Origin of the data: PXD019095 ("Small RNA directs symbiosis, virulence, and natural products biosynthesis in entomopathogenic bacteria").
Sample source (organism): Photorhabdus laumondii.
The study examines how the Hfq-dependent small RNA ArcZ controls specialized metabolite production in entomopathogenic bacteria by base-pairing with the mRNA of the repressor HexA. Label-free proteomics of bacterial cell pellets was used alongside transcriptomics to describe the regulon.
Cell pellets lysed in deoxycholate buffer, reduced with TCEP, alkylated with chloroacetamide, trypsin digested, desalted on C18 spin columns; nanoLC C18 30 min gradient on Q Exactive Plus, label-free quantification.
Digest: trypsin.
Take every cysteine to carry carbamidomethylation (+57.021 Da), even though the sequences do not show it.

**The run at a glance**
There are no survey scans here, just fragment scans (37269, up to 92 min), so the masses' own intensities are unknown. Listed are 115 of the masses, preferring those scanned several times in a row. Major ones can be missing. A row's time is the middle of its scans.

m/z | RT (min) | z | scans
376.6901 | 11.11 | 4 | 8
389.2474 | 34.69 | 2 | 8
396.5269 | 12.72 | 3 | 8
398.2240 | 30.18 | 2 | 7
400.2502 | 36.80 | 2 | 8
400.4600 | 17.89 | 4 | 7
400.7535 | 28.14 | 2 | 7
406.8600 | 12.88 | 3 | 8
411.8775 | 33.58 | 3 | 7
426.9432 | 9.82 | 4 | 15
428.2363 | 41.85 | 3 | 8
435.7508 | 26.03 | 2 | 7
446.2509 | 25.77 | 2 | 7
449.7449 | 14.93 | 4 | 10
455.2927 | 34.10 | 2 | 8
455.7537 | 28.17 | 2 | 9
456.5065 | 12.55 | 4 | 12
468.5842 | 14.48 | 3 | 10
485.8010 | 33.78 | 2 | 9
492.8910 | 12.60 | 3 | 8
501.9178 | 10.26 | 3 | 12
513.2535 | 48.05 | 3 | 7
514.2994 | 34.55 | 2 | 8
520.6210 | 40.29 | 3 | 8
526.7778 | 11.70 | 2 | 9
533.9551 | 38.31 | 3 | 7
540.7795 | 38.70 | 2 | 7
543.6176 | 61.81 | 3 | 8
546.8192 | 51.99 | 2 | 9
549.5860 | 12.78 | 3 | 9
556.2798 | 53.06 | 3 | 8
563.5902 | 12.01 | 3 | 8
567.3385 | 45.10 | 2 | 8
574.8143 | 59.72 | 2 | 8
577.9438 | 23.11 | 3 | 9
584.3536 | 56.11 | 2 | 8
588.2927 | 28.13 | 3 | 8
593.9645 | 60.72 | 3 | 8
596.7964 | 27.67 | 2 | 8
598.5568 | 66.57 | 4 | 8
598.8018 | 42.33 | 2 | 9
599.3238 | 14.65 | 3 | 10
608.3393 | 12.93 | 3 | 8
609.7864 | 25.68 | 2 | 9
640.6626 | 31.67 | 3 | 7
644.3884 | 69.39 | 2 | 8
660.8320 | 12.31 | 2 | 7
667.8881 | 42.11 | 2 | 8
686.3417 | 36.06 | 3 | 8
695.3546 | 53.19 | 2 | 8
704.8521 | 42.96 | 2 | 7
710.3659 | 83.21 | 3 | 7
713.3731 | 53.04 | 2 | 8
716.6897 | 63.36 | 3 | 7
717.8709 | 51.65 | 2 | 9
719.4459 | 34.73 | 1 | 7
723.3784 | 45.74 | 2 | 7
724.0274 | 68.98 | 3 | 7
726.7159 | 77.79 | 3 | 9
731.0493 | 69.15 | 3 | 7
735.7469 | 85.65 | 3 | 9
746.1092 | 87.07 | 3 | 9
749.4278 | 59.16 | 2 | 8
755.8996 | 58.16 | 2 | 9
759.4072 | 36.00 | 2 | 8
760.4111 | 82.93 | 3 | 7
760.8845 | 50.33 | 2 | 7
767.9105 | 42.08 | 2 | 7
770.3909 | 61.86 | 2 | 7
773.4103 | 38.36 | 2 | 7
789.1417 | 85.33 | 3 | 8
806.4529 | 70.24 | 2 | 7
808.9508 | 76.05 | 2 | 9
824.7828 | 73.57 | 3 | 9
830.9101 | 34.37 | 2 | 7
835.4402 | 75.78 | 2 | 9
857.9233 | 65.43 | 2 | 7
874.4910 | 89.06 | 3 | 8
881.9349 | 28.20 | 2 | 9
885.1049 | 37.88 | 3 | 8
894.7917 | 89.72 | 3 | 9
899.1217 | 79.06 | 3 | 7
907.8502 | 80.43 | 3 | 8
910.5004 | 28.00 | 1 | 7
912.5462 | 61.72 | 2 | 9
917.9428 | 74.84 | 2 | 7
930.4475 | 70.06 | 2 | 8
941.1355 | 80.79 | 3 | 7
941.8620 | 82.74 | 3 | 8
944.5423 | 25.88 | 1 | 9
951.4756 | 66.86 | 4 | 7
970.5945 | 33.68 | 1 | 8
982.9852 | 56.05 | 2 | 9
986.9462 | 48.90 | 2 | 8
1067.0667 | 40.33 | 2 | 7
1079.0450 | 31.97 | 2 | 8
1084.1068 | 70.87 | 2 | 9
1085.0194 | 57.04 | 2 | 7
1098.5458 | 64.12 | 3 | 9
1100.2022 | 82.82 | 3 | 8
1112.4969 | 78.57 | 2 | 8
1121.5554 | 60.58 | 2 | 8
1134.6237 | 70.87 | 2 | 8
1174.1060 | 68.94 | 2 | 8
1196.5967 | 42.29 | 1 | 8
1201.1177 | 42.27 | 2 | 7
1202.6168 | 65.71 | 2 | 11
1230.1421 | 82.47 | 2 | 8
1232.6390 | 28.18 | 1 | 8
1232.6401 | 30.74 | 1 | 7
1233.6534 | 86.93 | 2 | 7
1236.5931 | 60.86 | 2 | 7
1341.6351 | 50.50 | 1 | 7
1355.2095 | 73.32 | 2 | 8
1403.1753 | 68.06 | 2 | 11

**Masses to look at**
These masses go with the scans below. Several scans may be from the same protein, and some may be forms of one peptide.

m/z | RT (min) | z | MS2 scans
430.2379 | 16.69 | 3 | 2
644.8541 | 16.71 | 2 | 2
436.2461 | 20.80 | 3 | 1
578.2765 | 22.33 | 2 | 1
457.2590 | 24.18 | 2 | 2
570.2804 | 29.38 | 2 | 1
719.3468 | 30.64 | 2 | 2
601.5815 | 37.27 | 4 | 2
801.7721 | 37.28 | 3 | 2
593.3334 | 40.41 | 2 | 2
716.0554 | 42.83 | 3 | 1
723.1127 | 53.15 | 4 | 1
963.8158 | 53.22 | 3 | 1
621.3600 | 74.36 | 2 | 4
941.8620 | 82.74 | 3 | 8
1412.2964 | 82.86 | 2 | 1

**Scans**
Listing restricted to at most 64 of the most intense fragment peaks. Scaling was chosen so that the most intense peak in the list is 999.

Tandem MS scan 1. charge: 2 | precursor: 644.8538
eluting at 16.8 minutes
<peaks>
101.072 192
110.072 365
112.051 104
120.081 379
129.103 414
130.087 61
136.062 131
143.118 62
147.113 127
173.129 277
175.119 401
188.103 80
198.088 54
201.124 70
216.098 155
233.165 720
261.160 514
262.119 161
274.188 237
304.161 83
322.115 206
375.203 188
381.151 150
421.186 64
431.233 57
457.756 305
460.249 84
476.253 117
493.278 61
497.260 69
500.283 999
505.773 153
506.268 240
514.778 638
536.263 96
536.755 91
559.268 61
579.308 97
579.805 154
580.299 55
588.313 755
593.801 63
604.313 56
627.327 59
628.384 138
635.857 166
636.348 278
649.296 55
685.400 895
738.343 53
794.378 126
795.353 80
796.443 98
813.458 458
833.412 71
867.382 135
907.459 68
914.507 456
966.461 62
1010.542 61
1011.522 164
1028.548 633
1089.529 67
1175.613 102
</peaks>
Rank 1: IFNTQGKPVER
Confidence: high
Source protein: Glutamine--fructose-6-phosphate aminotransferase [isomerizing] (glmS, Q7NA97)
Interpreted peaks:
* 175.119 = y1
* 304.161 = y2
* 500.283 = y4
* 628.384 = y5
* 685.400 = y6
* 813.458 = y7
* 914.507 = y8
* 457.756 = y8++
* 1028.548 = y9
* 514.778 = y9++
* 1175.613 = y10
* 588.313 = y10++
* 261.160 = b2
* 375.203 = b3
* 476.253 = b4
* 604.313 = b5
* 493.278 = b9++
* 1010.542 = y9-H2O
* 1011.522 = y9-NH3
* 505.773 = y9-H2O++
* 506.268 = y9-NH3++
* 579.308 = y10-H2O++
* 579.805 = y10-NH3++
* 233.165 = a2
* 636.348 = precursor-NH3++
* 188.103 = internal NT-CO
* 198.088 = internal NT-H2O
* 216.098 = internal NT
* 262.119 = internal FN
* 101.072 = immonium Q
* 120.081 = immonium F
* 580.299 = y10-NH3++ isotope

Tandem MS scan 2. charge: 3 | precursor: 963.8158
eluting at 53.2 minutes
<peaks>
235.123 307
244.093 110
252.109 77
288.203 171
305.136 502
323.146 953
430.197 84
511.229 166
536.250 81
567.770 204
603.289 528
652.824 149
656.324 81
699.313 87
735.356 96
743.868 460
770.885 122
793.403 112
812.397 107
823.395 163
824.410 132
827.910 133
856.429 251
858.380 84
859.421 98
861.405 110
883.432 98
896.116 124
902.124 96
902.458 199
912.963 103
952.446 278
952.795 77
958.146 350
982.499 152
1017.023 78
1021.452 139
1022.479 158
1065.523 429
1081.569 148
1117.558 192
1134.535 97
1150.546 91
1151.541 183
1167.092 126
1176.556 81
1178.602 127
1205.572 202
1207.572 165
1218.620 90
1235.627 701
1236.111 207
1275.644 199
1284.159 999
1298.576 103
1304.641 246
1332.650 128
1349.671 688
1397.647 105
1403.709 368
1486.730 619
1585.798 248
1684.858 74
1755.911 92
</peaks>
Rank 1: NAHPHVSDYIAVVHNGIIENYEELR
Confidence: high
Source protein: Glutamine--fructose-6-phosphate aminotransferase [isomerizing] (glmS, Q7NA97)
Interpreted peaks:
* 288.203 = y2
* 823.395 = y6
* 952.446 = y7
* 1065.523 = y8
* 1178.602 = y9
* 1235.627 = y10
* 1349.671 = y11
* 1486.730 = y12
* 743.868 = y12++
* 1585.798 = y13
* 793.403 = y13++
* 1684.858 = y14
* 1755.911 = y15
* 1117.558 = y19++
* 1167.092 = y20++
* 1284.159 = y22++
* 856.429 = y22+++
* 902.124 = y23+++
* 323.146 = b3
* 656.324 = b6
* 858.380 = b8
* 1021.452 = b9
* 511.229 = b9++
* 1134.535 = b10
* 567.770 = b10++
* 1205.572 = b11
* 603.289 = b11++
* 1304.641 = b12
* 652.824 = b12++
* 1403.709 = b13
* 770.885 = b14++
* 827.910 = b15++
* 912.963 = b17++
* 1332.650 = y11-NH3
* 735.356 = y12-NH3++
* 1275.644 = y22-NH3++
* 305.136 = b3-H2O
* 958.146 = precursor-NH3+++
* 235.123 = internal HP
* 244.093 = internal EN
* 252.109 = internal HN
* 536.250 = internal PHVSD
* 699.313 = internal PHVSDY
* 824.410 = y6 isotope
* 902.458 = y23+++ isotope

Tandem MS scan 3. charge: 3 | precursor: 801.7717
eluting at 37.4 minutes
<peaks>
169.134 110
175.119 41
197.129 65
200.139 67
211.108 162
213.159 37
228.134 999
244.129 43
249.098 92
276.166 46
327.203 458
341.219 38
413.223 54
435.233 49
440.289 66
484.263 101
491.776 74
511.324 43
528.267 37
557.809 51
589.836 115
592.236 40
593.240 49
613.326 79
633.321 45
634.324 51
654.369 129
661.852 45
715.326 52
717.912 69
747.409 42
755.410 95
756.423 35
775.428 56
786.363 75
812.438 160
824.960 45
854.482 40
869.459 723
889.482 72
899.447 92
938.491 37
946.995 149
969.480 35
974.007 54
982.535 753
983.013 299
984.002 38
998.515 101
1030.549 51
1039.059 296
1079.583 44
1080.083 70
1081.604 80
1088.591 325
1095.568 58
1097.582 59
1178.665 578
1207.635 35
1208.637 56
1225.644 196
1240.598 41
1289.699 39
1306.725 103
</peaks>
Rank 1: VQVLADEVDKQPVLGGTGIAHTR
Confidence: high
Source protein: Glutamine--fructose-6-phosphate aminotransferase [isomerizing] (glmS, Q7NA97)
Interpreted peaks:
* 175.119 = y1
* 276.166 = y2
* 413.223 = y3
* 484.263 = y4
* 654.369 = y6
* 812.438 = y8
* 869.459 = y9
* 435.233 = y9++
* 982.535 = y10
* 491.776 = y10++
* 1081.604 = y11
* 1178.665 = y12
* 589.836 = y12++
* 1306.725 = y13
* 717.912 = y14++
* 775.428 = y15++
* 889.482 = y17++
* 946.995 = y18++
* 1039.059 = y20++
* 1088.591 = y21++
* 228.134 = b2
* 327.203 = b3
* 440.289 = b4
* 511.324 = b5
* 1097.582 = b10
* 1225.644 = b11
* 613.326 = b11++
* 661.852 = b12++
* 1289.699 = y13-NH3
* 938.491 = y18-NH3++
* 974.007 = y19-NH3++
* 1030.549 = y20-NH3++
* 1080.083 = y21-NH3++
* 211.108 = b2-NH3
* 1079.583 = b10-H2O
* 1207.635 = b11-H2O
* 200.139 = a2
* 169.134 = internal PV-CO
* 197.129 = internal PV
* 213.159 = internal VL
* 244.129 = internal DK
* 341.219 = internal QVL

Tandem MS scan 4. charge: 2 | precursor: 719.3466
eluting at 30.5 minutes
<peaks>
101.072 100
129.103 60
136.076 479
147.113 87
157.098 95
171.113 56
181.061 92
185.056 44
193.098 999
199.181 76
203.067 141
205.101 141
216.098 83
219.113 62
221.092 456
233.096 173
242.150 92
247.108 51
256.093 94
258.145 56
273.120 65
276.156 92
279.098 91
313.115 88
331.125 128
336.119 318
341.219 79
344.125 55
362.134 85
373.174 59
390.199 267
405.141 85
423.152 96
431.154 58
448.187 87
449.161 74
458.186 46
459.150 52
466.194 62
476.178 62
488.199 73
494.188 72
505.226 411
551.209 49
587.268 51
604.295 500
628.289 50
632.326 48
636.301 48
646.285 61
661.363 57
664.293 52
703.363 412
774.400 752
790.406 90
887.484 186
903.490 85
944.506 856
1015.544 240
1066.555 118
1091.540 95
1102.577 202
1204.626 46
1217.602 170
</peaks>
Rank 1: GYDSAGLAVVDNEK
Confidence: high
Source protein: Glutamine--fructose-6-phosphate aminotransferase [isomerizing] (glmS, Q7NA97)
Interpreted peaks:
* 147.113 = y1
* 276.156 = y2
* 390.199 = y3
* 505.226 = y4
* 604.295 = y5
* 703.363 = y6
* 774.400 = y7
* 887.484 = y8
* 944.506 = y9
* 1015.544 = y10
* 1102.577 = y11
* 1217.602 = y12
* 221.092 = b2
* 336.119 = b3
* 423.152 = b4
* 494.188 = b5
* 551.209 = b6
* 664.293 = b7
* 129.103 = y1-H2O
* 258.145 = y2-H2O
* 373.174 = y3-NH3
* 488.199 = y4-NH3
* 587.268 = y5-NH3
* 405.141 = b4-H2O
* 476.178 = b5-H2O
* 646.285 = b7-H2O
* 193.098 = a2
* 466.194 = a5
* 636.301 = a7
* 171.113 = internal GL
* 185.056 = internal DS-H2O
* 203.067 = internal DS
* 216.098 = internal SAG
* 242.150 = internal AGL
* 279.098 = internal YD
* 331.125 = internal DSAG
* 341.219 = internal GLAV
* 458.186 = internal VDNE
* 136.076 = immonium Y

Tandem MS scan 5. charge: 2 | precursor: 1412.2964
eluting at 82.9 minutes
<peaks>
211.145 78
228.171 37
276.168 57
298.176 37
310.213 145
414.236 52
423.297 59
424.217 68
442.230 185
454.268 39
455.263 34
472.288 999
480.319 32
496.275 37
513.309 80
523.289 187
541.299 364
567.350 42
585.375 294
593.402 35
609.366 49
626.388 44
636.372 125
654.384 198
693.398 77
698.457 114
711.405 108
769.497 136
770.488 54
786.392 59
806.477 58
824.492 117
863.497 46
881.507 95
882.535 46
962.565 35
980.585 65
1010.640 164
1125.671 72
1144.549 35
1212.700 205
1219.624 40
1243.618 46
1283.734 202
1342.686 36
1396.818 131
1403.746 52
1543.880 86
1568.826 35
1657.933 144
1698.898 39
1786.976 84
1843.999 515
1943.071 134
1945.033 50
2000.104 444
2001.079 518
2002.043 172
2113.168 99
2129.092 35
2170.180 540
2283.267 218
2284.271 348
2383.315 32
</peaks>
Rank 1: SGSPLVIGLGVGENFLASDQLALLPVTR
Confidence: fairly high
Source protein: Glutamine--fructose-6-phosphate aminotransferase [isomerizing] (glmS, Q7NA97)
Interpreted peaks:
* 276.168 = y2
* 472.288 = y4
* 585.375 = y5
* 698.457 = y6
* 769.497 = y7
* 1010.640 = y9
* 1125.671 = y10
* 1212.700 = y11
* 1283.734 = y12
* 1396.818 = y13
* 1543.880 = y14
* 1657.933 = y15
* 1786.976 = y16
* 1843.999 = y17
* 1943.071 = y18
* 2000.104 = y19
* 2113.168 = y20
* 2170.180 = y21
* 2283.267 = y22
* 442.230 = b5
* 541.299 = b6
* 654.384 = b7
* 711.405 = b8
* 824.492 = b9
* 881.507 = b10
* 980.585 = b11
* 1698.898 = b18
* 455.263 = y4-NH3
* 424.217 = b5-H2O
* 523.289 = b6-H2O
* 636.372 = b7-H2O
* 693.398 = b8-H2O
* 806.477 = b9-H2O
* 863.497 = b10-H2O
* 962.565 = b11-H2O
* 414.236 = a5
* 513.309 = a6
* 626.388 = a7
* 211.145 = internal PL
* 298.176 = internal SPL
* 310.213 = internal PLV
* 423.297 = internal PLVI
* 480.319 = internal PLVIG
* 593.402 = internal PLVIGL
* 770.488 = y7 isotope
* 2001.079 = y19 isotope
* 2284.271 = y22 isotope

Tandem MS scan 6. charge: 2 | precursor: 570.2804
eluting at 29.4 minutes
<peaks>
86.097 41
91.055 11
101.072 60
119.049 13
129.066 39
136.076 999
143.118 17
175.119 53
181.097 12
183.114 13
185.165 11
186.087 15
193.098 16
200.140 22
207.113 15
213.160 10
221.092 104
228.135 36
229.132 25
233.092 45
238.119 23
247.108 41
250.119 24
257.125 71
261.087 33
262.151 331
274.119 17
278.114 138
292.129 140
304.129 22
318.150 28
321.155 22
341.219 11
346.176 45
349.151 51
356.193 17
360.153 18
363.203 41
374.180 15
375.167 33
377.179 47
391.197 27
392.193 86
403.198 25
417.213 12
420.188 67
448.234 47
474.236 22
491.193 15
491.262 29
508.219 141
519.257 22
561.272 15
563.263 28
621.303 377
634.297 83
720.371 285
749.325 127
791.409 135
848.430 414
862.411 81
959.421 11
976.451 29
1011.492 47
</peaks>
Rank 1: GAYGAVIMDSR
Confidence: high
Source protein: Glutamine--fructose-6-phosphate aminotransferase [isomerizing] (glmS, Q7NA97)
Interpreted peaks:
* 175.119 = y1
* 262.151 = y2
* 377.179 = y3
* 508.219 = y4
* 621.303 = y5
* 720.371 = y6
* 791.409 = y7
* 848.430 = y8
* 1011.492 = y9
* 129.066 = b2
* 292.129 = b3
* 349.151 = b4
* 420.188 = b5
* 519.257 = b6
* 360.153 = y3-NH3
* 491.193 = y4-NH3
* 274.119 = b3-H2O
* 101.072 = a2
* 321.155 = a4
* 392.193 = a5
* 491.262 = a6
* 561.272 = precursor-H2O++
* 185.165 = internal VI-CO
* 193.098 = internal YG-CO
* 213.160 = internal VI
* 221.092 = internal YG
* 228.135 = internal GAV
* 341.219 = internal GAVI
* 391.197 = internal YGAV
* 86.097 = immonium L/I
* 136.076 = immonium Y

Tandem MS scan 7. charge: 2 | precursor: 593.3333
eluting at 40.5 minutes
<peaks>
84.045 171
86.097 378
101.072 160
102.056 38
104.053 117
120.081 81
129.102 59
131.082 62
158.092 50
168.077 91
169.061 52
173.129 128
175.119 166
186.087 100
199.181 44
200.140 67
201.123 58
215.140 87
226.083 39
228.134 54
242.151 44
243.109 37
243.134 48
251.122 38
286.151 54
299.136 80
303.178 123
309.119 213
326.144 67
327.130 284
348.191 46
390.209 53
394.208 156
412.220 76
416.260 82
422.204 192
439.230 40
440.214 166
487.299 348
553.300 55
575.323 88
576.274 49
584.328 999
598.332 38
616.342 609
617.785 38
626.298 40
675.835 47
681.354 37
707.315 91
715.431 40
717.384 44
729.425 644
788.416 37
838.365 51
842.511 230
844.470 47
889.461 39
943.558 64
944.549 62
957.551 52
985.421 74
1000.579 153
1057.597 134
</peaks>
Rank 1: QGGTLLEAIQR
Confidence: high
Source protein: Glutamine--fructose-6-phosphate aminotransferase [isomerizing] (glmS, Q7NA97)
Interpreted peaks:
* 175.119 = y1
* 303.178 = y2
* 416.260 = y3
* 487.299 = y4
* 616.342 = y5
* 729.425 = y6
* 842.511 = y7
* 943.558 = y8
* 1000.579 = y9
* 1057.597 = y10
* 186.087 = b2
* 243.109 = b3
* 286.151 = y2-NH3
* 598.332 = y5-H2O
* 168.077 = b2-H2O
* 169.061 = b2-NH3
* 226.083 = b3-NH3
* 326.144 = b4-H2O
* 327.130 = b4-NH3
* 439.230 = b5-H2O
* 440.214 = b5-NH3
* 553.300 = b6-NH3
* 681.354 = b7-H2O
* 101.072 = a1
* 158.092 = a2
* 584.328 = precursor-H2O++
* 215.140 = internal TL
* 242.151 = internal IQ
* 243.134 = internal LE
* 84.045 = immonium E-H2O
* 86.097 = immonium L/I
* 102.056 = immonium E
* 944.549 = y8 isotope

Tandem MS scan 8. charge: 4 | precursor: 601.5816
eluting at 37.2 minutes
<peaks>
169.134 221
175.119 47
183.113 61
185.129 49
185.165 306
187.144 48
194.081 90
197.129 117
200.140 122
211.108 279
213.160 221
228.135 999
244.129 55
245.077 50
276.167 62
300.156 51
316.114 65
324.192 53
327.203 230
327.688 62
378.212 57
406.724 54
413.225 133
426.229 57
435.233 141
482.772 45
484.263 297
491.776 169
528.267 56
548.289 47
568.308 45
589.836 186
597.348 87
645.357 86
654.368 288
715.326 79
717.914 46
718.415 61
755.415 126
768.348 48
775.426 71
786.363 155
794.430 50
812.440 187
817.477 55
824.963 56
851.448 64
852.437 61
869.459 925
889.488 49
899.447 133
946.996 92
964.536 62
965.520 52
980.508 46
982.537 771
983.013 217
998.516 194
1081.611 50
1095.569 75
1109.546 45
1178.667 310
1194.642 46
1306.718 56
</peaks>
Same neutral mass as scan 3, in a different charge state and at about the same time. Recurring here: scan 3's y11, y12, y12++, y13, y14++, y15++, y17++ and y18++.
Rank 1: VQVLADEVDKQPVLGGTGIAHTR
Confidence: high
Source protein: Glutamine--fructose-6-phosphate aminotransferase [isomerizing] (glmS, Q7NA97)
Interpreted peaks:
* 175.119 = y1
* 276.167 = y2
* 413.225 = y3
* 484.263 = y4
* 597.348 = y5
* 654.368 = y6
* 327.688 = y6++
* 378.212 = y7++
* 812.440 = y8
* 406.724 = y8++
* 869.459 = y9
* 435.233 = y9++
* 982.537 = y10
* 491.776 = y10++
* 1081.611 = y11
* 1178.667 = y12
* 589.836 = y12++
* 1306.718 = y13
* 717.914 = y14++
* 775.426 = y15++
* 889.488 = y17++
* 946.996 = y18++
* 228.135 = b2
* 327.203 = b3
* 794.430 = y8-H2O
* 851.448 = y9-H2O
* 852.437 = y9-NH3
* 426.229 = y9-H2O++
* 964.536 = y10-H2O
* 965.520 = y10-NH3
* 482.772 = y10-H2O++
* 645.357 = y13-NH3++
* 211.108 = b2-NH3
* 200.140 = a2
* 169.134 = internal PV-CO
* 185.129 = internal LA
* 185.165 = internal VL-CO
* 197.129 = internal PV
* 213.160 = internal VL
* 244.129 = internal DK
* 245.077 = internal DE
* 300.156 = internal LAD
* 316.114 = internal ADE
* 718.415 = y14++ isotope

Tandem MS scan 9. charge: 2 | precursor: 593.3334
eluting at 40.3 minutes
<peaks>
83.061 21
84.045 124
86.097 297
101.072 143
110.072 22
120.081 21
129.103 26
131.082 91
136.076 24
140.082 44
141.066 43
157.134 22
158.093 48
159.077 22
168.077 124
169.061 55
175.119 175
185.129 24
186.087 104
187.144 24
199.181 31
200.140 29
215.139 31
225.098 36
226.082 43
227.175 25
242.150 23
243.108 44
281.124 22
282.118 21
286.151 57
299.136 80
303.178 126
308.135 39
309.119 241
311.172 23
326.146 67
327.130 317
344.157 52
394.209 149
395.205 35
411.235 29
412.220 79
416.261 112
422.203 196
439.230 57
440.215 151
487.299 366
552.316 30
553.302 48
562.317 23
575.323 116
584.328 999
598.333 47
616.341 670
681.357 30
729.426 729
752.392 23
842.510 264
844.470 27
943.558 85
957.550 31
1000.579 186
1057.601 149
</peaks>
The same precursor as scan 7 and at about the same time. The peaks in common include that scan's y3, y4, y5, y6, y7, y8, y9 and y10.
Rank 1: QGGTLLEAIQR
Confidence: high
Source protein: Glutamine--fructose-6-phosphate aminotransferase [isomerizing] (glmS, Q7NA97)
Interpreted peaks:
* 175.119 = y1
* 303.178 = y2
* 416.261 = y3
* 487.299 = y4
* 616.341 = y5
* 729.426 = y6
* 842.510 = y7
* 943.558 = y8
* 1000.579 = y9
* 1057.601 = y10
* 186.087 = b2
* 243.108 = b3
* 344.157 = b4
* 286.151 = y2-NH3
* 598.333 = y5-H2O
* 168.077 = b2-H2O
* 169.061 = b2-NH3
* 225.098 = b3-H2O
* 226.082 = b3-NH3
* 326.146 = b4-H2O
* 327.130 = b4-NH3
* 439.230 = b5-H2O
* 440.215 = b5-NH3
* 552.316 = b6-H2O
* 553.302 = b6-NH3
* 681.357 = b7-H2O
* 752.392 = b8-H2O
* 101.072 = a1
* 158.093 = a2
* 584.328 = precursor-H2O++
* 131.082 = internal GT-CO
* 141.066 = internal GT-H2O
* 157.134 = internal AI-CO
* 159.077 = internal GT
* 185.129 = internal AI
* 187.144 = internal TL-CO
* 199.181 = internal LL-CO
* 215.139 = internal TL
* 227.175 = internal LL
* 242.150 = internal IQ
* 84.045 = immonium E-H2O
* 86.097 = immonium L/I

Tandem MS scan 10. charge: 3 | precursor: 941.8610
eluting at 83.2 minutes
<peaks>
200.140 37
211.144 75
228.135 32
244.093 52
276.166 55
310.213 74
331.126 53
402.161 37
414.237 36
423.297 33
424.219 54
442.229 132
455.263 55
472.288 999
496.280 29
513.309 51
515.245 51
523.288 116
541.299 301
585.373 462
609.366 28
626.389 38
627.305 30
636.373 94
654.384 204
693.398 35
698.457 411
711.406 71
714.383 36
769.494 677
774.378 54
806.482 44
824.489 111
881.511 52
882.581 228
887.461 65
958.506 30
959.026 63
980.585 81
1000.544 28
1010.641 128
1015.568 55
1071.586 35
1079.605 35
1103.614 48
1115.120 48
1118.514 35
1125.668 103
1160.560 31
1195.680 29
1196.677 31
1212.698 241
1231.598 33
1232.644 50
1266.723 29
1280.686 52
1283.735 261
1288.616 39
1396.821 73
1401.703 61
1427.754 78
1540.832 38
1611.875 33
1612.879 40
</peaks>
The same neutral mass as scan 5, in a different charge state and at about the same time. Shared peaks include that scan's y5, y6, y7, y9, y10, y11, y12 and y13.
Rank 1: SGSPLVIGLGVGENFLASDQLALLPVTR
Confidence: high
Source protein: Glutamine--fructose-6-phosphate aminotransferase [isomerizing] (glmS, Q7NA97)
Interpreted peaks:
* 276.166 = y2
* 472.288 = y4
* 585.373 = y5
* 698.457 = y6
* 769.494 = y7
* 882.581 = y8
* 1010.641 = y9
* 1125.668 = y10
* 1212.698 = y11
* 1283.735 = y12
* 1396.821 = y13
* 1000.544 = y19++
* 442.229 = b5
* 541.299 = b6
* 654.384 = b7
* 711.406 = b8
* 824.489 = b9
* 881.511 = b10
* 980.585 = b11
* 1280.686 = b14
* 1427.754 = b15
* 1540.832 = b16
* 1611.875 = b17
* 455.263 = y4-NH3
* 228.135 = y4-NH3++
* 1195.680 = y11-NH3
* 424.219 = b5-H2O
* 523.288 = b6-H2O
* 636.373 = b7-H2O
* 693.398 = b8-H2O
* 806.482 = b9-H2O
* 414.237 = a5
* 513.309 = a6
* 626.389 = a7
* 211.144 = internal PL
* 244.093 = internal EN
* 310.213 = internal PLV
* 331.126 = internal SDQ
* 402.161 = internal ASDQ
* 423.297 = internal PLVI
* 1196.677 = y11-NH3 isotope
* 1612.879 = b17 isotope

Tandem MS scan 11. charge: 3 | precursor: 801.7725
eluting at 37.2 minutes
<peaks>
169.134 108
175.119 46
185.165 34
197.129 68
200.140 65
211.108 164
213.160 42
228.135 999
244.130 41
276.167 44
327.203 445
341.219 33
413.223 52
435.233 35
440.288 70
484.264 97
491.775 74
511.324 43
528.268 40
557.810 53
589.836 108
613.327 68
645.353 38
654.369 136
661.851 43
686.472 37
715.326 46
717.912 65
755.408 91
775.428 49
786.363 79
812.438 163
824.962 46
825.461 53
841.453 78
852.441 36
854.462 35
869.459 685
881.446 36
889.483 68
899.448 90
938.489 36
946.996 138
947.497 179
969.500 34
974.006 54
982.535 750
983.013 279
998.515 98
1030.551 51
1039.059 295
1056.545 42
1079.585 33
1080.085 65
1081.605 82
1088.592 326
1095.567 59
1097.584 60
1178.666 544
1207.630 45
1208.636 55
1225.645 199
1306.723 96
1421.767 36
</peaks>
Same neutral mass as scan 8, at another charge and at about the same time. Shared peaks include scan 8's y11, y12, y12++, y13, y14++, y15++, y17++ and y18++.
Rank 1: VQVLADEVDKQPVLGGTGIAHTR
Confidence: high
Source protein: Glutamine--fructose-6-phosphate aminotransferase [isomerizing] (glmS, Q7NA97)
Interpreted peaks:
* 175.119 = y1
* 276.167 = y2
* 413.223 = y3
* 484.264 = y4
* 654.369 = y6
* 812.438 = y8
* 869.459 = y9
* 435.233 = y9++
* 982.535 = y10
* 491.775 = y10++
* 1081.605 = y11
* 1178.666 = y12
* 589.836 = y12++
* 1306.723 = y13
* 717.912 = y14++
* 775.428 = y15++
* 889.483 = y17++
* 946.996 = y18++
* 1039.059 = y20++
* 1088.592 = y21++
* 228.135 = b2
* 327.203 = b3
* 440.288 = b4
* 511.324 = b5
* 854.462 = b8
* 1097.584 = b10
* 1225.645 = b11
* 613.327 = b11++
* 661.851 = b12++
* 1421.767 = b13
* 852.441 = y9-NH3
* 645.353 = y13-NH3++
* 938.489 = y18-NH3++
* 974.006 = y19-NH3++
* 1030.551 = y20-NH3++
* 1080.085 = y21-NH3++
* 211.108 = b2-NH3
* 1207.630 = b11-H2O
* 200.140 = a2
* 169.134 = internal PV-CO
* 185.165 = internal VL-CO
* 197.129 = internal PV
* 213.160 = internal VL
* 244.130 = internal DK
* 341.219 = internal QVL
* 947.497 = y18++ isotope
* 1208.636 = b11-H2O isotope

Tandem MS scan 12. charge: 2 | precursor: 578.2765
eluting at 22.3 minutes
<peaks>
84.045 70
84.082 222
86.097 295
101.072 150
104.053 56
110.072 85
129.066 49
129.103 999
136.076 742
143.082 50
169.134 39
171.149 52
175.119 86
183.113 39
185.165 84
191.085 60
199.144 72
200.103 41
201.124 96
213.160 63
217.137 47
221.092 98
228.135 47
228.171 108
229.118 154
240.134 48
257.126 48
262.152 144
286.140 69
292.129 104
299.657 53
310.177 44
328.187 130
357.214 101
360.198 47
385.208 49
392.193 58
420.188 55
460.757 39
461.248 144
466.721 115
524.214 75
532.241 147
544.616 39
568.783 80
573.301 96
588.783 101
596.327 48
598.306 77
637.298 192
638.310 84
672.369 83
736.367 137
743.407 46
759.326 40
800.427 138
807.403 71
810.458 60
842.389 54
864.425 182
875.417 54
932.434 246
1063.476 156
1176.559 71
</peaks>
Relative to scan 6, this peptide measures about 15.99 Da heavier. Recurring here: scan 6's b2, b3, b5, y1 and y2. Moved by the same mass: that scan's y4 to 524.214, y5 to 637.298, y6 to 736.367, y7 to 807.403, y8 to 864.425.
Rank 1: GAYGAVIM[Oxidation]DSR
Confidence: high
Source protein: Glutamine--fructose-6-phosphate aminotransferase [isomerizing] (glmS, Q7NA97)
Interpreted peaks:
* 175.119 = y1
* 262.152 = y2
* 524.214 = y4
* 637.298 = y5
* 736.367 = y6
* 807.403 = y7
* 864.425 = y8
* 129.066 = b2
* 292.129 = b3
* 420.188 = b5
* 573.301 = y5-CH4SO
* 672.369 = y6-CH4SO
* 743.407 = y7-CH4SO
* 800.427 = y8-CH4SO
* 101.072 = a2
* 392.193 = a5
* 228.135 = internal GAV
* 360.198 = internal VIM[Oxidation]
* 86.097 = immonium L/I
* 104.053 = immonium M
* 136.076 = immonium Y
* 638.310 = y5 isotope

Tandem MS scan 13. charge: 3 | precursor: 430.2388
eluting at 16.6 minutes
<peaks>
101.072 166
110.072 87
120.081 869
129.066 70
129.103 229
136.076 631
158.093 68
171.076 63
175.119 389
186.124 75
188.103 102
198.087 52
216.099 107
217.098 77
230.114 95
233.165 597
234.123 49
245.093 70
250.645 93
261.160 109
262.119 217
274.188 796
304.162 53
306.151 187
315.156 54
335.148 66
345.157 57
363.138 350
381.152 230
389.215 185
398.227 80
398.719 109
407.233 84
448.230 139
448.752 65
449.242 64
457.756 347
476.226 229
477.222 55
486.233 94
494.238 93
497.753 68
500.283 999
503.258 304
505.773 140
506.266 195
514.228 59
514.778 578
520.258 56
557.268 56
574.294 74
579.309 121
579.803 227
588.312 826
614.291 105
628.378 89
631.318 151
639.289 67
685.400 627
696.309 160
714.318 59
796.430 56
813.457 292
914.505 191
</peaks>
The same neutral mass as scan 1, in a different charge state and at about the same time. Recurring here: scan 1's y4, y5, y6, y7, y8, y8++, y9++ and y10++.
Rank 1: IFNTQGKPVER
Confidence: high
Source protein: Glutamine--fructose-6-phosphate aminotransferase [isomerizing] (glmS, Q7NA97)
Interpreted peaks:
* 175.119 = y1
* 304.162 = y2
* 500.283 = y4
* 250.645 = y4++
* 628.378 = y5
* 685.400 = y6
* 813.457 = y7
* 407.233 = y7++
* 914.505 = y8
* 457.756 = y8++
* 514.778 = y9++
* 588.312 = y10++
* 261.160 = b2
* 158.093 = y1-NH3
* 796.430 = y7-NH3
* 398.227 = y7-H2O++
* 398.719 = y7-NH3++
* 448.752 = y8-H2O++
* 449.242 = y8-NH3++
* 505.773 = y9-H2O++
* 506.266 = y9-NH3++
* 579.309 = y10-H2O++
* 579.803 = y10-NH3++
* 233.165 = a2
* 186.124 = internal GK
* 188.103 = internal NT-CO
* 198.087 = internal NT-H2O
* 216.099 = internal NT
* 230.114 = internal TQ
* 234.123 = internal FN-CO
* 262.119 = internal FN
* 101.072 = immonium Q
* 120.081 = immonium F
Likely also present: ENHLYGANDVR, 3+, precursor 429.87. Ions: y2 274.188, b3 381.152, y3 389.215, b4 494.238, y4 503.258, y5 574.294, y6 631.318, b6 714.318

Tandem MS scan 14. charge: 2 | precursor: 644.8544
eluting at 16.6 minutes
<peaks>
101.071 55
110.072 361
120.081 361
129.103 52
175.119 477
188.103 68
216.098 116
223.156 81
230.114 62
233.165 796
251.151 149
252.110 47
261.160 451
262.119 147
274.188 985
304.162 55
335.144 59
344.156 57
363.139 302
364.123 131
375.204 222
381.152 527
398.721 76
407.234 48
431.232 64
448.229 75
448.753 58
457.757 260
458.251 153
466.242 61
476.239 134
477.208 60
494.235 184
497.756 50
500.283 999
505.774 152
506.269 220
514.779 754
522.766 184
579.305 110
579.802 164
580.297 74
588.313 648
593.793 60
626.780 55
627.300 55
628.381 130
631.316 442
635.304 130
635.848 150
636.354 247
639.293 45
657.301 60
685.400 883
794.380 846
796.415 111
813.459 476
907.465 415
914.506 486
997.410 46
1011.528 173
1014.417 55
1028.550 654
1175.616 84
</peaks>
Same neutral mass as scan 13, at another charge and at about the same time. The peaks in common include that scan's y5, y6, y7, y7++, y8, y8++, y9++ and y10++.
Rank 1: IFNTQGKPVER
Confidence: high
Source protein: Glutamine--fructose-6-phosphate aminotransferase [isomerizing] (glmS, Q7NA97)
Interpreted peaks:
* 175.119 = y1
* 304.162 = y2
* 500.283 = y4
* 628.381 = y5
* 685.400 = y6
* 813.459 = y7
* 407.234 = y7++
* 914.506 = y8
* 457.757 = y8++
* 1028.550 = y9
* 514.779 = y9++
* 1175.616 = y10
* 588.313 = y10++
* 261.160 = b2
* 375.204 = b3
* 398.721 = y7-NH3++
* 448.753 = y8-H2O++
* 1011.528 = y9-NH3
* 505.774 = y9-H2O++
* 506.269 = y9-NH3++
* 579.305 = y10-H2O++
* 579.802 = y10-NH3++
* 233.165 = a2
* 635.848 = precursor-H2O++
* 188.103 = internal NT-CO
* 216.098 = internal NT
* 230.114 = internal TQ
* 262.119 = internal FN
* 344.156 = internal NTQ
* 101.071 = immonium Q
* 120.081 = immonium F
* 458.251 = y8++ isotope
* 580.297 = y10-NH3++ isotope
Likely also present: ENHLYGANDVR, 2+, precursor 644.31. Ions: y2 274.188, b3 381.152, b4 494.235, y6 631.316, b5 657.301, y7 794.380, y8 907.465, b9 1014.417

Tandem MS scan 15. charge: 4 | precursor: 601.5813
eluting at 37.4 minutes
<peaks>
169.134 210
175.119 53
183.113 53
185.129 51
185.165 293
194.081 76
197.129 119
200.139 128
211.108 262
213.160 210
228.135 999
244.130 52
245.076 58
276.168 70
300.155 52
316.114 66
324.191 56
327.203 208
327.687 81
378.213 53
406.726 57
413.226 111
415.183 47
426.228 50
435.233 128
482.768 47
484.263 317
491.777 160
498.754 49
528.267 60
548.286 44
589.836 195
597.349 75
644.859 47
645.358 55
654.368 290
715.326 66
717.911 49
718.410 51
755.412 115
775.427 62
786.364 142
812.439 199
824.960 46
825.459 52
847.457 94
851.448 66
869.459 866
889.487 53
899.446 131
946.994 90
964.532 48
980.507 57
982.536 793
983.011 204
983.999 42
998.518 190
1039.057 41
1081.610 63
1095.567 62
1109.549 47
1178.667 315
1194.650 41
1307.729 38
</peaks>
Same neutral mass as scan 11, at another charge and at about the same time. Recurring here: that scan's y11, y12, y12++, y14++, y15++, y17++, y18++ and y20++.
Rank 1: VQVLADEVDKQPVLGGTGIAHTR
Confidence: high
Source protein: Glutamine--fructose-6-phosphate aminotransferase [isomerizing] (glmS, Q7NA97)
Interpreted peaks:
* 175.119 = y1
* 276.168 = y2
* 413.226 = y3
* 484.263 = y4
* 597.349 = y5
* 654.368 = y6
* 327.687 = y6++
* 378.213 = y7++
* 812.439 = y8
* 406.726 = y8++
* 869.459 = y9
* 435.233 = y9++
* 982.536 = y10
* 491.777 = y10++
* 1081.610 = y11
* 1178.667 = y12
* 589.836 = y12++
* 717.911 = y14++
* 775.427 = y15++
* 889.487 = y17++
* 946.994 = y18++
* 1039.057 = y20++
* 228.135 = b2
* 327.203 = b3
* 851.448 = y9-H2O
* 426.228 = y9-H2O++
* 964.532 = y10-H2O
* 482.768 = y10-H2O++
* 644.859 = y13-H2O++
* 645.358 = y13-NH3++
* 211.108 = b2-NH3
* 200.139 = a2
* 169.134 = internal PV-CO
* 185.129 = internal LA
* 185.165 = internal VL-CO
* 197.129 = internal PV
* 213.160 = internal VL
* 244.130 = internal DK
* 245.076 = internal DE
* 300.155 = internal LAD
* 316.114 = internal ADE
* 415.183 = internal ADEV
* 718.410 = y14++ isotope

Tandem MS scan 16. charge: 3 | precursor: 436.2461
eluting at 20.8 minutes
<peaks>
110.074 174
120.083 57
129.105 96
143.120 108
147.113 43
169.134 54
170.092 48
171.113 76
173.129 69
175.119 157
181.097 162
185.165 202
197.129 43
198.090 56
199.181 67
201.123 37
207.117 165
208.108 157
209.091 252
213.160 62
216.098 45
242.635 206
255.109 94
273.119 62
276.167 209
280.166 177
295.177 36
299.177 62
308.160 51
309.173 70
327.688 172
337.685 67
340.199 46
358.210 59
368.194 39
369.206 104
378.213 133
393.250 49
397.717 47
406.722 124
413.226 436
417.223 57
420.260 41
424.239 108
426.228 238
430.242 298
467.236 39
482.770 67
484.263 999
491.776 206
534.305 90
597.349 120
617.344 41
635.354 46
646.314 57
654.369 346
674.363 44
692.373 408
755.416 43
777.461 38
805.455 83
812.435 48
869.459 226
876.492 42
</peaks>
Relative to scan 3, this peptide measures about 1096.58 Da lighter. The peaks in common include that scan's y1, y2, y3, y4, y6, y8, y9 and y10++.
Rank 1: QPVLGGTGIAHTR
Confidence: high
Source protein: Glutamine--fructose-6-phosphate aminotransferase [isomerizing] (glmS, Q7NA97)
Interpreted peaks:
* 175.119 = y1
* 276.167 = y2
* 413.226 = y3
* 207.117 = y3++
* 484.263 = y4
* 242.635 = y4++
* 597.349 = y5
* 299.177 = y5++
* 654.369 = y6
* 327.688 = y6++
* 755.416 = y7
* 378.213 = y7++
* 812.435 = y8
* 406.722 = y8++
* 869.459 = y9
* 491.776 = y10++
* 467.236 = y4-NH3
* 369.206 = y7-H2O++
* 397.717 = y8-H2O++
* 426.228 = y9-H2O++
* 482.770 = y10-H2O++
* 208.108 = b2-H2O
* 209.091 = b2-NH3
* 308.160 = b3-NH3
* 420.260 = b4-H2O
* 534.305 = b6-H2O
* 635.354 = b7-H2O
* 692.373 = b8-H2O
* 805.455 = b9-H2O
* 876.492 = b10-H2O
* 430.242 = precursor-H2O+++
* 143.120 = internal LG-CO
* 169.134 = internal PV-CO
* 171.113 = internal LG
* 185.165 = internal VL-CO
* 197.129 = internal PV
* 198.090 = internal GGT-H2O
* 213.160 = internal VL
* 216.098 = internal GGT
* 273.119 = internal GGTG
* 110.074 = immonium H

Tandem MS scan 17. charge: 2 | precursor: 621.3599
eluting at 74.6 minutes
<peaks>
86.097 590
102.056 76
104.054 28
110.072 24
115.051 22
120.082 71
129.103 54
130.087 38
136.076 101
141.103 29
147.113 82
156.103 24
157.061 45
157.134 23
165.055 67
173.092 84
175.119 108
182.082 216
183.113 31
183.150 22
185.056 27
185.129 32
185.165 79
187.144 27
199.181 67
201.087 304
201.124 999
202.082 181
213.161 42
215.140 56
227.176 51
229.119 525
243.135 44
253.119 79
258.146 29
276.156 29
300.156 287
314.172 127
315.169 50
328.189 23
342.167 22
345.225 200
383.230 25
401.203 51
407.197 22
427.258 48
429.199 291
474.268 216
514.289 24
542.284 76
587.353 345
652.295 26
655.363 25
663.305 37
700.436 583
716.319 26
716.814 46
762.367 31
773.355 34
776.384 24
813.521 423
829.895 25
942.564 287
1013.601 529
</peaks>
Rank 1: DIAEILIEGLR
Confidence: high
Source protein: Glutamine--fructose-6-phosphate aminotransferase [isomerizing] (glmS, Q7NA97)
Interpreted peaks:
* 175.119 = y1
* 345.225 = y3
* 474.268 = y4
* 587.353 = y5
* 700.436 = y6
* 813.521 = y7
* 942.564 = y8
* 1013.601 = y9
* 229.119 = b2
* 300.156 = b3
* 429.199 = b4
* 542.284 = b5
* 655.363 = b6
* 201.124 = a2
* 401.203 = a4
* 514.289 = a5
* 157.134 = internal IA-CO
* 173.092 = internal AE-CO
* 185.129 = internal IA
* 199.181 = internal IL-CO
* 201.087 = internal AE
* 215.140 = internal EI-CO
* 227.176 = internal IL
* 243.135 = internal EI
* 314.172 = internal IAE
* 427.258 = internal IAEI
* 86.097 = immonium L/I
* 102.056 = immonium E

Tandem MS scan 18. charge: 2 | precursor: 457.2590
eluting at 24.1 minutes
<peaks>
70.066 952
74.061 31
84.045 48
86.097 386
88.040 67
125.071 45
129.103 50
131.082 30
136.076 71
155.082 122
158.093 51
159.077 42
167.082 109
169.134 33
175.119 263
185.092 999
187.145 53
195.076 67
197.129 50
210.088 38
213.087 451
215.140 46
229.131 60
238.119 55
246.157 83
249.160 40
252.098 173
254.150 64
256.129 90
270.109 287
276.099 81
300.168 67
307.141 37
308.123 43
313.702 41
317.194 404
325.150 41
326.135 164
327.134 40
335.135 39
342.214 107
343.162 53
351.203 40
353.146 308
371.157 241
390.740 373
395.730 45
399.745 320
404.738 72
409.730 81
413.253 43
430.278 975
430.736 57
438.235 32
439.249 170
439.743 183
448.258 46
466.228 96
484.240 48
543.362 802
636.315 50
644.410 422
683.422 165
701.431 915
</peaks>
Rank 1: DPGTIIAAR
Confidence: high
Source protein: Glutamine--fructose-6-phosphate aminotransferase [isomerizing] (glmS, Q7NA97)
Interpreted peaks:
* 175.119 = y1
* 246.157 = y2
* 317.194 = y3
* 430.278 = y4
* 543.362 = y5
* 644.410 = y6
* 701.431 = y7
* 399.745 = y8++
* 213.087 = b2
* 270.109 = b3
* 371.157 = b4
* 484.240 = b5
* 158.093 = y1-NH3
* 229.131 = y2-NH3
* 300.168 = y3-NH3
* 413.253 = y4-NH3
* 313.702 = y6-H2O++
* 683.422 = y7-H2O
* 342.214 = y7-H2O++
* 390.740 = y8-H2O++
* 195.076 = b2-H2O
* 252.098 = b3-H2O
* 353.146 = b4-H2O
* 466.228 = b5-H2O
* 88.040 = a1
* 185.092 = a2
* 343.162 = a4
* 448.258 = precursor-H2O++
* 131.082 = internal GT-CO
* 155.082 = internal PG
* 159.077 = internal GT
* 187.145 = internal TI-CO
* 197.129 = internal TI-H2O
* 215.140 = internal TI
* 238.119 = internal PGT-H2O
* 256.129 = internal PGT
* 70.066 = immonium P
* 74.061 = immonium T
* 86.097 = immonium L/I

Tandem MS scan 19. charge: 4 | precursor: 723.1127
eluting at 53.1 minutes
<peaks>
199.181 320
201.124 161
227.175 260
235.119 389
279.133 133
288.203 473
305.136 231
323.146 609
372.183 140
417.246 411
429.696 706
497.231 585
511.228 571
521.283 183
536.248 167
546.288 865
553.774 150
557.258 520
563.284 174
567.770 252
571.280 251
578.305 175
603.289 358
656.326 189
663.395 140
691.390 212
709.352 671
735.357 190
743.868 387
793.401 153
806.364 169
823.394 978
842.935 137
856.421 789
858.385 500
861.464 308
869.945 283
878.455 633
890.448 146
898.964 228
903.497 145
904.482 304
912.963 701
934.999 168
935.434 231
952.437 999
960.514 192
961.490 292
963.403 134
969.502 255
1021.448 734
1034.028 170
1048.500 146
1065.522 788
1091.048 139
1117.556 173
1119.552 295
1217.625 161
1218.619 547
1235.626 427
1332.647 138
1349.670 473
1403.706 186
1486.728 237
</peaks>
The same neutral mass as scan 2, at another charge and at about the same time. The peaks in common include scan 2's y7, y8, y10, y11, y12, y12++, y13++ and y19++.
Rank 1: NAHPHVSDYIAVVHNGIIENYEELR
Confidence: high
Source protein: Glutamine--fructose-6-phosphate aminotransferase [isomerizing] (glmS, Q7NA97)
Interpreted peaks:
* 288.203 = y2
* 417.246 = y3
* 546.288 = y4
* 709.352 = y5
* 823.394 = y6
* 952.437 = y7
* 1065.522 = y8
* 1235.626 = y10
* 1349.670 = y11
* 1486.728 = y12
* 743.868 = y12++
* 793.401 = y13++
* 842.935 = y14++
* 878.455 = y15++
* 934.999 = y16++
* 1117.556 = y19++
* 323.146 = b3
* 557.258 = b5
* 279.133 = b5++
* 656.326 = b6
* 372.183 = b7++
* 858.385 = b8
* 429.696 = b8++
* 1021.448 = b9
* 511.228 = b9++
* 567.770 = b10++
* 603.289 = b11++
* 1403.706 = b13
* 856.421 = b16++
* 571.280 = b16+++
* 912.963 = b17++
* 969.502 = b18++
* 1034.028 = b19++
* 1091.048 = b20++
* 806.364 = y6-NH3
* 1048.500 = y8-NH3
* 1217.625 = y10-H2O
* 1332.647 = y11-NH3
* 735.357 = y12-NH3++
* 869.945 = y15-NH3++
* 305.136 = b3-H2O
* 199.181 = internal II-CO
* 227.175 = internal II
* 235.119 = internal HP
* 536.248 = internal PHVSD

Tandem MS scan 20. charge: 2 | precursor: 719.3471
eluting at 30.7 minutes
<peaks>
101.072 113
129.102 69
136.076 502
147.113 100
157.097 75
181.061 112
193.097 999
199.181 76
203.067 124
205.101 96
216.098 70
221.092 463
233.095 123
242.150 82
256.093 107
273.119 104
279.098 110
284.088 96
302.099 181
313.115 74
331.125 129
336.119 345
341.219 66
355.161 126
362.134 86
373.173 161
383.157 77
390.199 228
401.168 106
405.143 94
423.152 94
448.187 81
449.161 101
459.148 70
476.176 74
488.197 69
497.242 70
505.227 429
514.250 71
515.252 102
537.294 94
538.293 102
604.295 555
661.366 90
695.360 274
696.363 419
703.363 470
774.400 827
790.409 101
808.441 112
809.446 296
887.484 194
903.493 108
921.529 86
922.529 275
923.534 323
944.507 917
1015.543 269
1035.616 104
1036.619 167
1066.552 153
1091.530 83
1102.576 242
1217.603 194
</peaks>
Same precursor as scan 4 and at about the same time. The peaks in common include that scan's y5, y6, y7, y8, y9, y10, y11 and y12.
Rank 1: GYDSAGLAVVDNEK
Confidence: high
Source protein: Glutamine--fructose-6-phosphate aminotransferase [isomerizing] (glmS, Q7NA97)
Interpreted peaks:
* 147.113 = y1
* 390.199 = y3
* 505.227 = y4
* 604.295 = y5
* 703.363 = y6
* 774.400 = y7
* 887.484 = y8
* 944.507 = y9
* 1015.543 = y10
* 1102.576 = y11
* 1217.603 = y12
* 221.092 = b2
* 336.119 = b3
* 423.152 = b4
* 129.102 = y1-H2O
* 373.173 = y3-NH3
* 488.197 = y4-NH3
* 405.143 = b4-H2O
* 476.176 = b5-H2O
* 193.097 = a2
* 203.067 = internal DS
* 216.098 = internal SAG
* 242.150 = internal AGL
* 279.098 = internal YD
* 331.125 = internal DSAG
* 341.219 = internal GLAV
* 136.076 = immonium Y
Likely also present: EGDVILLGTPHQR, 2+, precursor 717.89. Ions: b3 302.099, b4 401.168, b5 514.250, y4 537.294, y6 695.360, y7 808.441, y8 921.529

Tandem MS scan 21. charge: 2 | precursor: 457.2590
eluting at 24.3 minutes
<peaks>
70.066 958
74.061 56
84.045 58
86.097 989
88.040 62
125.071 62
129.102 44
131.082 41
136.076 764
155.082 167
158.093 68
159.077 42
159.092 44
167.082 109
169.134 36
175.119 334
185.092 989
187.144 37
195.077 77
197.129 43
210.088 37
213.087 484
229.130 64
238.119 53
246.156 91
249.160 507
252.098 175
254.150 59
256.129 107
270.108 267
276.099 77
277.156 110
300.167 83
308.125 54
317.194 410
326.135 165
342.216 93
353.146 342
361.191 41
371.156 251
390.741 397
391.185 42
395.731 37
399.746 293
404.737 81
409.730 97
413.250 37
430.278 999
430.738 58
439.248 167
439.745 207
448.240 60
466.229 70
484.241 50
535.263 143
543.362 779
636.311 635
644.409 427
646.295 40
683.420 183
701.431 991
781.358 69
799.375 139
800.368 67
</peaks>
The same precursor as scan 18 and at about the same time. Recurring here: scan 18's y1, y2, y3, y4, y5, y6, y7 and y8++.
Rank 1: DPGTIIAAR
Confidence: high
Source protein: Glutamine--fructose-6-phosphate aminotransferase [isomerizing] (glmS, Q7NA97)
Interpreted peaks:
* 175.119 = y1
* 246.156 = y2
* 317.194 = y3
* 430.278 = y4
* 543.362 = y5
* 644.409 = y6
* 701.431 = y7
* 399.746 = y8++
* 213.087 = b2
* 270.108 = b3
* 371.156 = b4
* 484.241 = b5
* 158.093 = y1-NH3
* 229.130 = y2-NH3
* 300.167 = y3-NH3
* 413.250 = y4-NH3
* 683.420 = y7-H2O
* 342.216 = y7-H2O++
* 390.741 = y8-H2O++
* 195.077 = b2-H2O
* 252.098 = b3-H2O
* 353.146 = b4-H2O
* 466.229 = b5-H2O
* 88.040 = a1
* 185.092 = a2
* 131.082 = internal GT-CO
* 155.082 = internal PG
* 159.077 = internal GT
* 238.119 = internal PGT-H2O
* 256.129 = internal PGT
* 70.066 = immonium P
* 74.061 = immonium T
* 86.097 = immonium L/I

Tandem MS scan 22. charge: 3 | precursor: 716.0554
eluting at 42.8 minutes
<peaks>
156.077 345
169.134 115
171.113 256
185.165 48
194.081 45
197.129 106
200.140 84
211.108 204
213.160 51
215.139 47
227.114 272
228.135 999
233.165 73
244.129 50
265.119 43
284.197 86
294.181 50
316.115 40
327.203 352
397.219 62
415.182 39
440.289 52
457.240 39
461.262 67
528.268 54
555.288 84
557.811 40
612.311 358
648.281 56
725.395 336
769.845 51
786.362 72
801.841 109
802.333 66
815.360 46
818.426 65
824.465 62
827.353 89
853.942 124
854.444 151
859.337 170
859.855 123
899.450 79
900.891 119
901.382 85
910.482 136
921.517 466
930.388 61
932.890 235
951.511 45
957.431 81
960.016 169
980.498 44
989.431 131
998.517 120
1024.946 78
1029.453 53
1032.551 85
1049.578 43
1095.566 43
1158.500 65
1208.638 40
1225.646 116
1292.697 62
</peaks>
Relative to scan 3, this peptide measures about 257.15 Da lighter. The peaks in common include that scan's b2, b3, b4 and b11. Moved by the same mass: scan 3's y3 to 156.077 (y1 here), y4 to 227.114 (y2 here), y6 to 397.219 (y4 here), y8 to 555.288 (y6 here), y9 to 612.311 (y7 here).
Rank 1: VQVLADEVDKQPVLGGTGIAH
Confidence: high
Source protein: Glutamine--fructose-6-phosphate aminotransferase [isomerizing] (glmS, Q7NA97)
Interpreted peaks:
* 156.077 = y1
* 227.114 = y2
* 397.219 = y4
* 555.288 = y6
* 612.311 = y7
* 725.395 = y8
* 824.465 = y9
* 921.517 = y10
* 461.262 = y10++
* 1049.578 = y11
* 1292.697 = y13
* 818.426 = y16++
* 853.942 = y17++
* 910.482 = y18++
* 960.016 = y19++
* 228.135 = b2
* 327.203 = b3
* 440.289 = b4
* 1225.646 = b11
* 1032.551 = y11-NH3
* 211.108 = b2-NH3
* 200.140 = a2
* 169.134 = internal PV-CO
* 171.113 = internal LG
* 185.165 = internal VL-CO
* 197.129 = internal PV
* 213.160 = internal VL
* 244.129 = internal DK
* 284.197 = internal VLA
* 316.115 = internal ADE
* 415.182 = internal ADEV
* 854.444 = y17++ isotope

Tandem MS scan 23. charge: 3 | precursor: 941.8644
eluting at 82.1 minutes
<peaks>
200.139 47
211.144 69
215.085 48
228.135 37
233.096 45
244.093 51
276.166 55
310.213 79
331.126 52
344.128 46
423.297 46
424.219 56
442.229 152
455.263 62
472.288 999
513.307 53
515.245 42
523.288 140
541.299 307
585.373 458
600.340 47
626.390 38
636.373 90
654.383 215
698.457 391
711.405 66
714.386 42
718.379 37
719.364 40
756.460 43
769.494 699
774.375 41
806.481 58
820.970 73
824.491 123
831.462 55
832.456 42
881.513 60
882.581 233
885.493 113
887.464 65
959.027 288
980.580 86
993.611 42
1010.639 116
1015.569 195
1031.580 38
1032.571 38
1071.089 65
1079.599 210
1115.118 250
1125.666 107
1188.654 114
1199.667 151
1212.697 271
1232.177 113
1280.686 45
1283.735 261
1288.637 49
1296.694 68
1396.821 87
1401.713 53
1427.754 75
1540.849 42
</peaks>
Same neutral mass as scan 5, in a different charge state. Recurring here: scan 5's y5, y6, y7, y9, y10, y11, y12 and y13.
Rank 1: SGSPLVIGLGVGENFLASDQLALLPVTR
Confidence: high
Source protein: Glutamine--fructose-6-phosphate aminotransferase [isomerizing] (glmS, Q7NA97)
Interpreted peaks:
* 276.166 = y2
* 472.288 = y4
* 585.373 = y5
* 698.457 = y6
* 769.494 = y7
* 882.581 = y8
* 1010.639 = y9
* 1125.666 = y10
* 1212.697 = y11
* 1283.735 = y12
* 1396.821 = y13
* 442.229 = b5
* 541.299 = b6
* 654.383 = b7
* 711.405 = b8
* 824.491 = b9
* 881.513 = b10
* 980.580 = b11
* 1280.686 = b14
* 1427.754 = b15
* 1540.849 = b16
* 455.263 = y4-NH3
* 228.135 = y4-NH3++
* 993.611 = y9-NH3
* 424.219 = b5-H2O
* 523.288 = b6-H2O
* 636.373 = b7-H2O
* 806.481 = b9-H2O
* 513.307 = a6
* 626.390 = a7
* 211.144 = internal PL
* 244.093 = internal EN
* 310.213 = internal PLV
* 331.126 = internal SDQ
* 423.297 = internal PLVI

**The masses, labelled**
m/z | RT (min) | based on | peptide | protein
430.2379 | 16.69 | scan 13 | IFNTQGKPVER | glmS
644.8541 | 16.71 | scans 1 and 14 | IFNTQGKPVER | glmS
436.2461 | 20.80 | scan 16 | QPVLGGTGIAHTR | glmS
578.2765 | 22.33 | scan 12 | GAYGAVIM[Oxidation]DSR | glmS
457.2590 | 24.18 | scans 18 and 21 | DPGTIIAAR | glmS
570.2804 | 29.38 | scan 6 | GAYGAVIMDSR | glmS
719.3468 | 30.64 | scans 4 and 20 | GYDSAGLAVVDNEK | glmS
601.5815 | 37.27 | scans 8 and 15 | VQVLADEVDKQPVLGGTGIAHTR | glmS
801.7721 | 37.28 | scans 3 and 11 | VQVLADEVDKQPVLGGTGIAHTR | glmS
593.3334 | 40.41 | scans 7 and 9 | QGGTLLEAIQR | glmS
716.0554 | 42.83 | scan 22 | VQVLADEVDKQPVLGGTGIAH | glmS
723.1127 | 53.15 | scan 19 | NAHPHVSDYIAVVHNGIIENYEELR | glmS
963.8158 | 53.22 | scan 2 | NAHPHVSDYIAVVHNGIIENYEELR | glmS
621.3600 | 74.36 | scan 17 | DIAEILIEGLR | glmS
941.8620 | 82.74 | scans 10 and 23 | SGSPLVIGLGVGENFLASDQLALLPVTR | glmS
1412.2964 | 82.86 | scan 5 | SGSPLVIGLGVGENFLASDQLALLPVTR | glmS

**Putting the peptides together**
- Scans 1, 2, 3, 4, 5, 6, 7, 8, 9, 10, 11, 12, 13, 14, 15, 16, 17, 18, 19, 20, 21, 22 and 23: 11 peptides of Glutamine--fructose-6-phosphate aminotransferase [isomerizing] (glmS, Q7NA97). These scans cover residues 12-22, 28-41, 52-74, 85-109, 138-148, 155-202 and 222-232 of its 609 residues.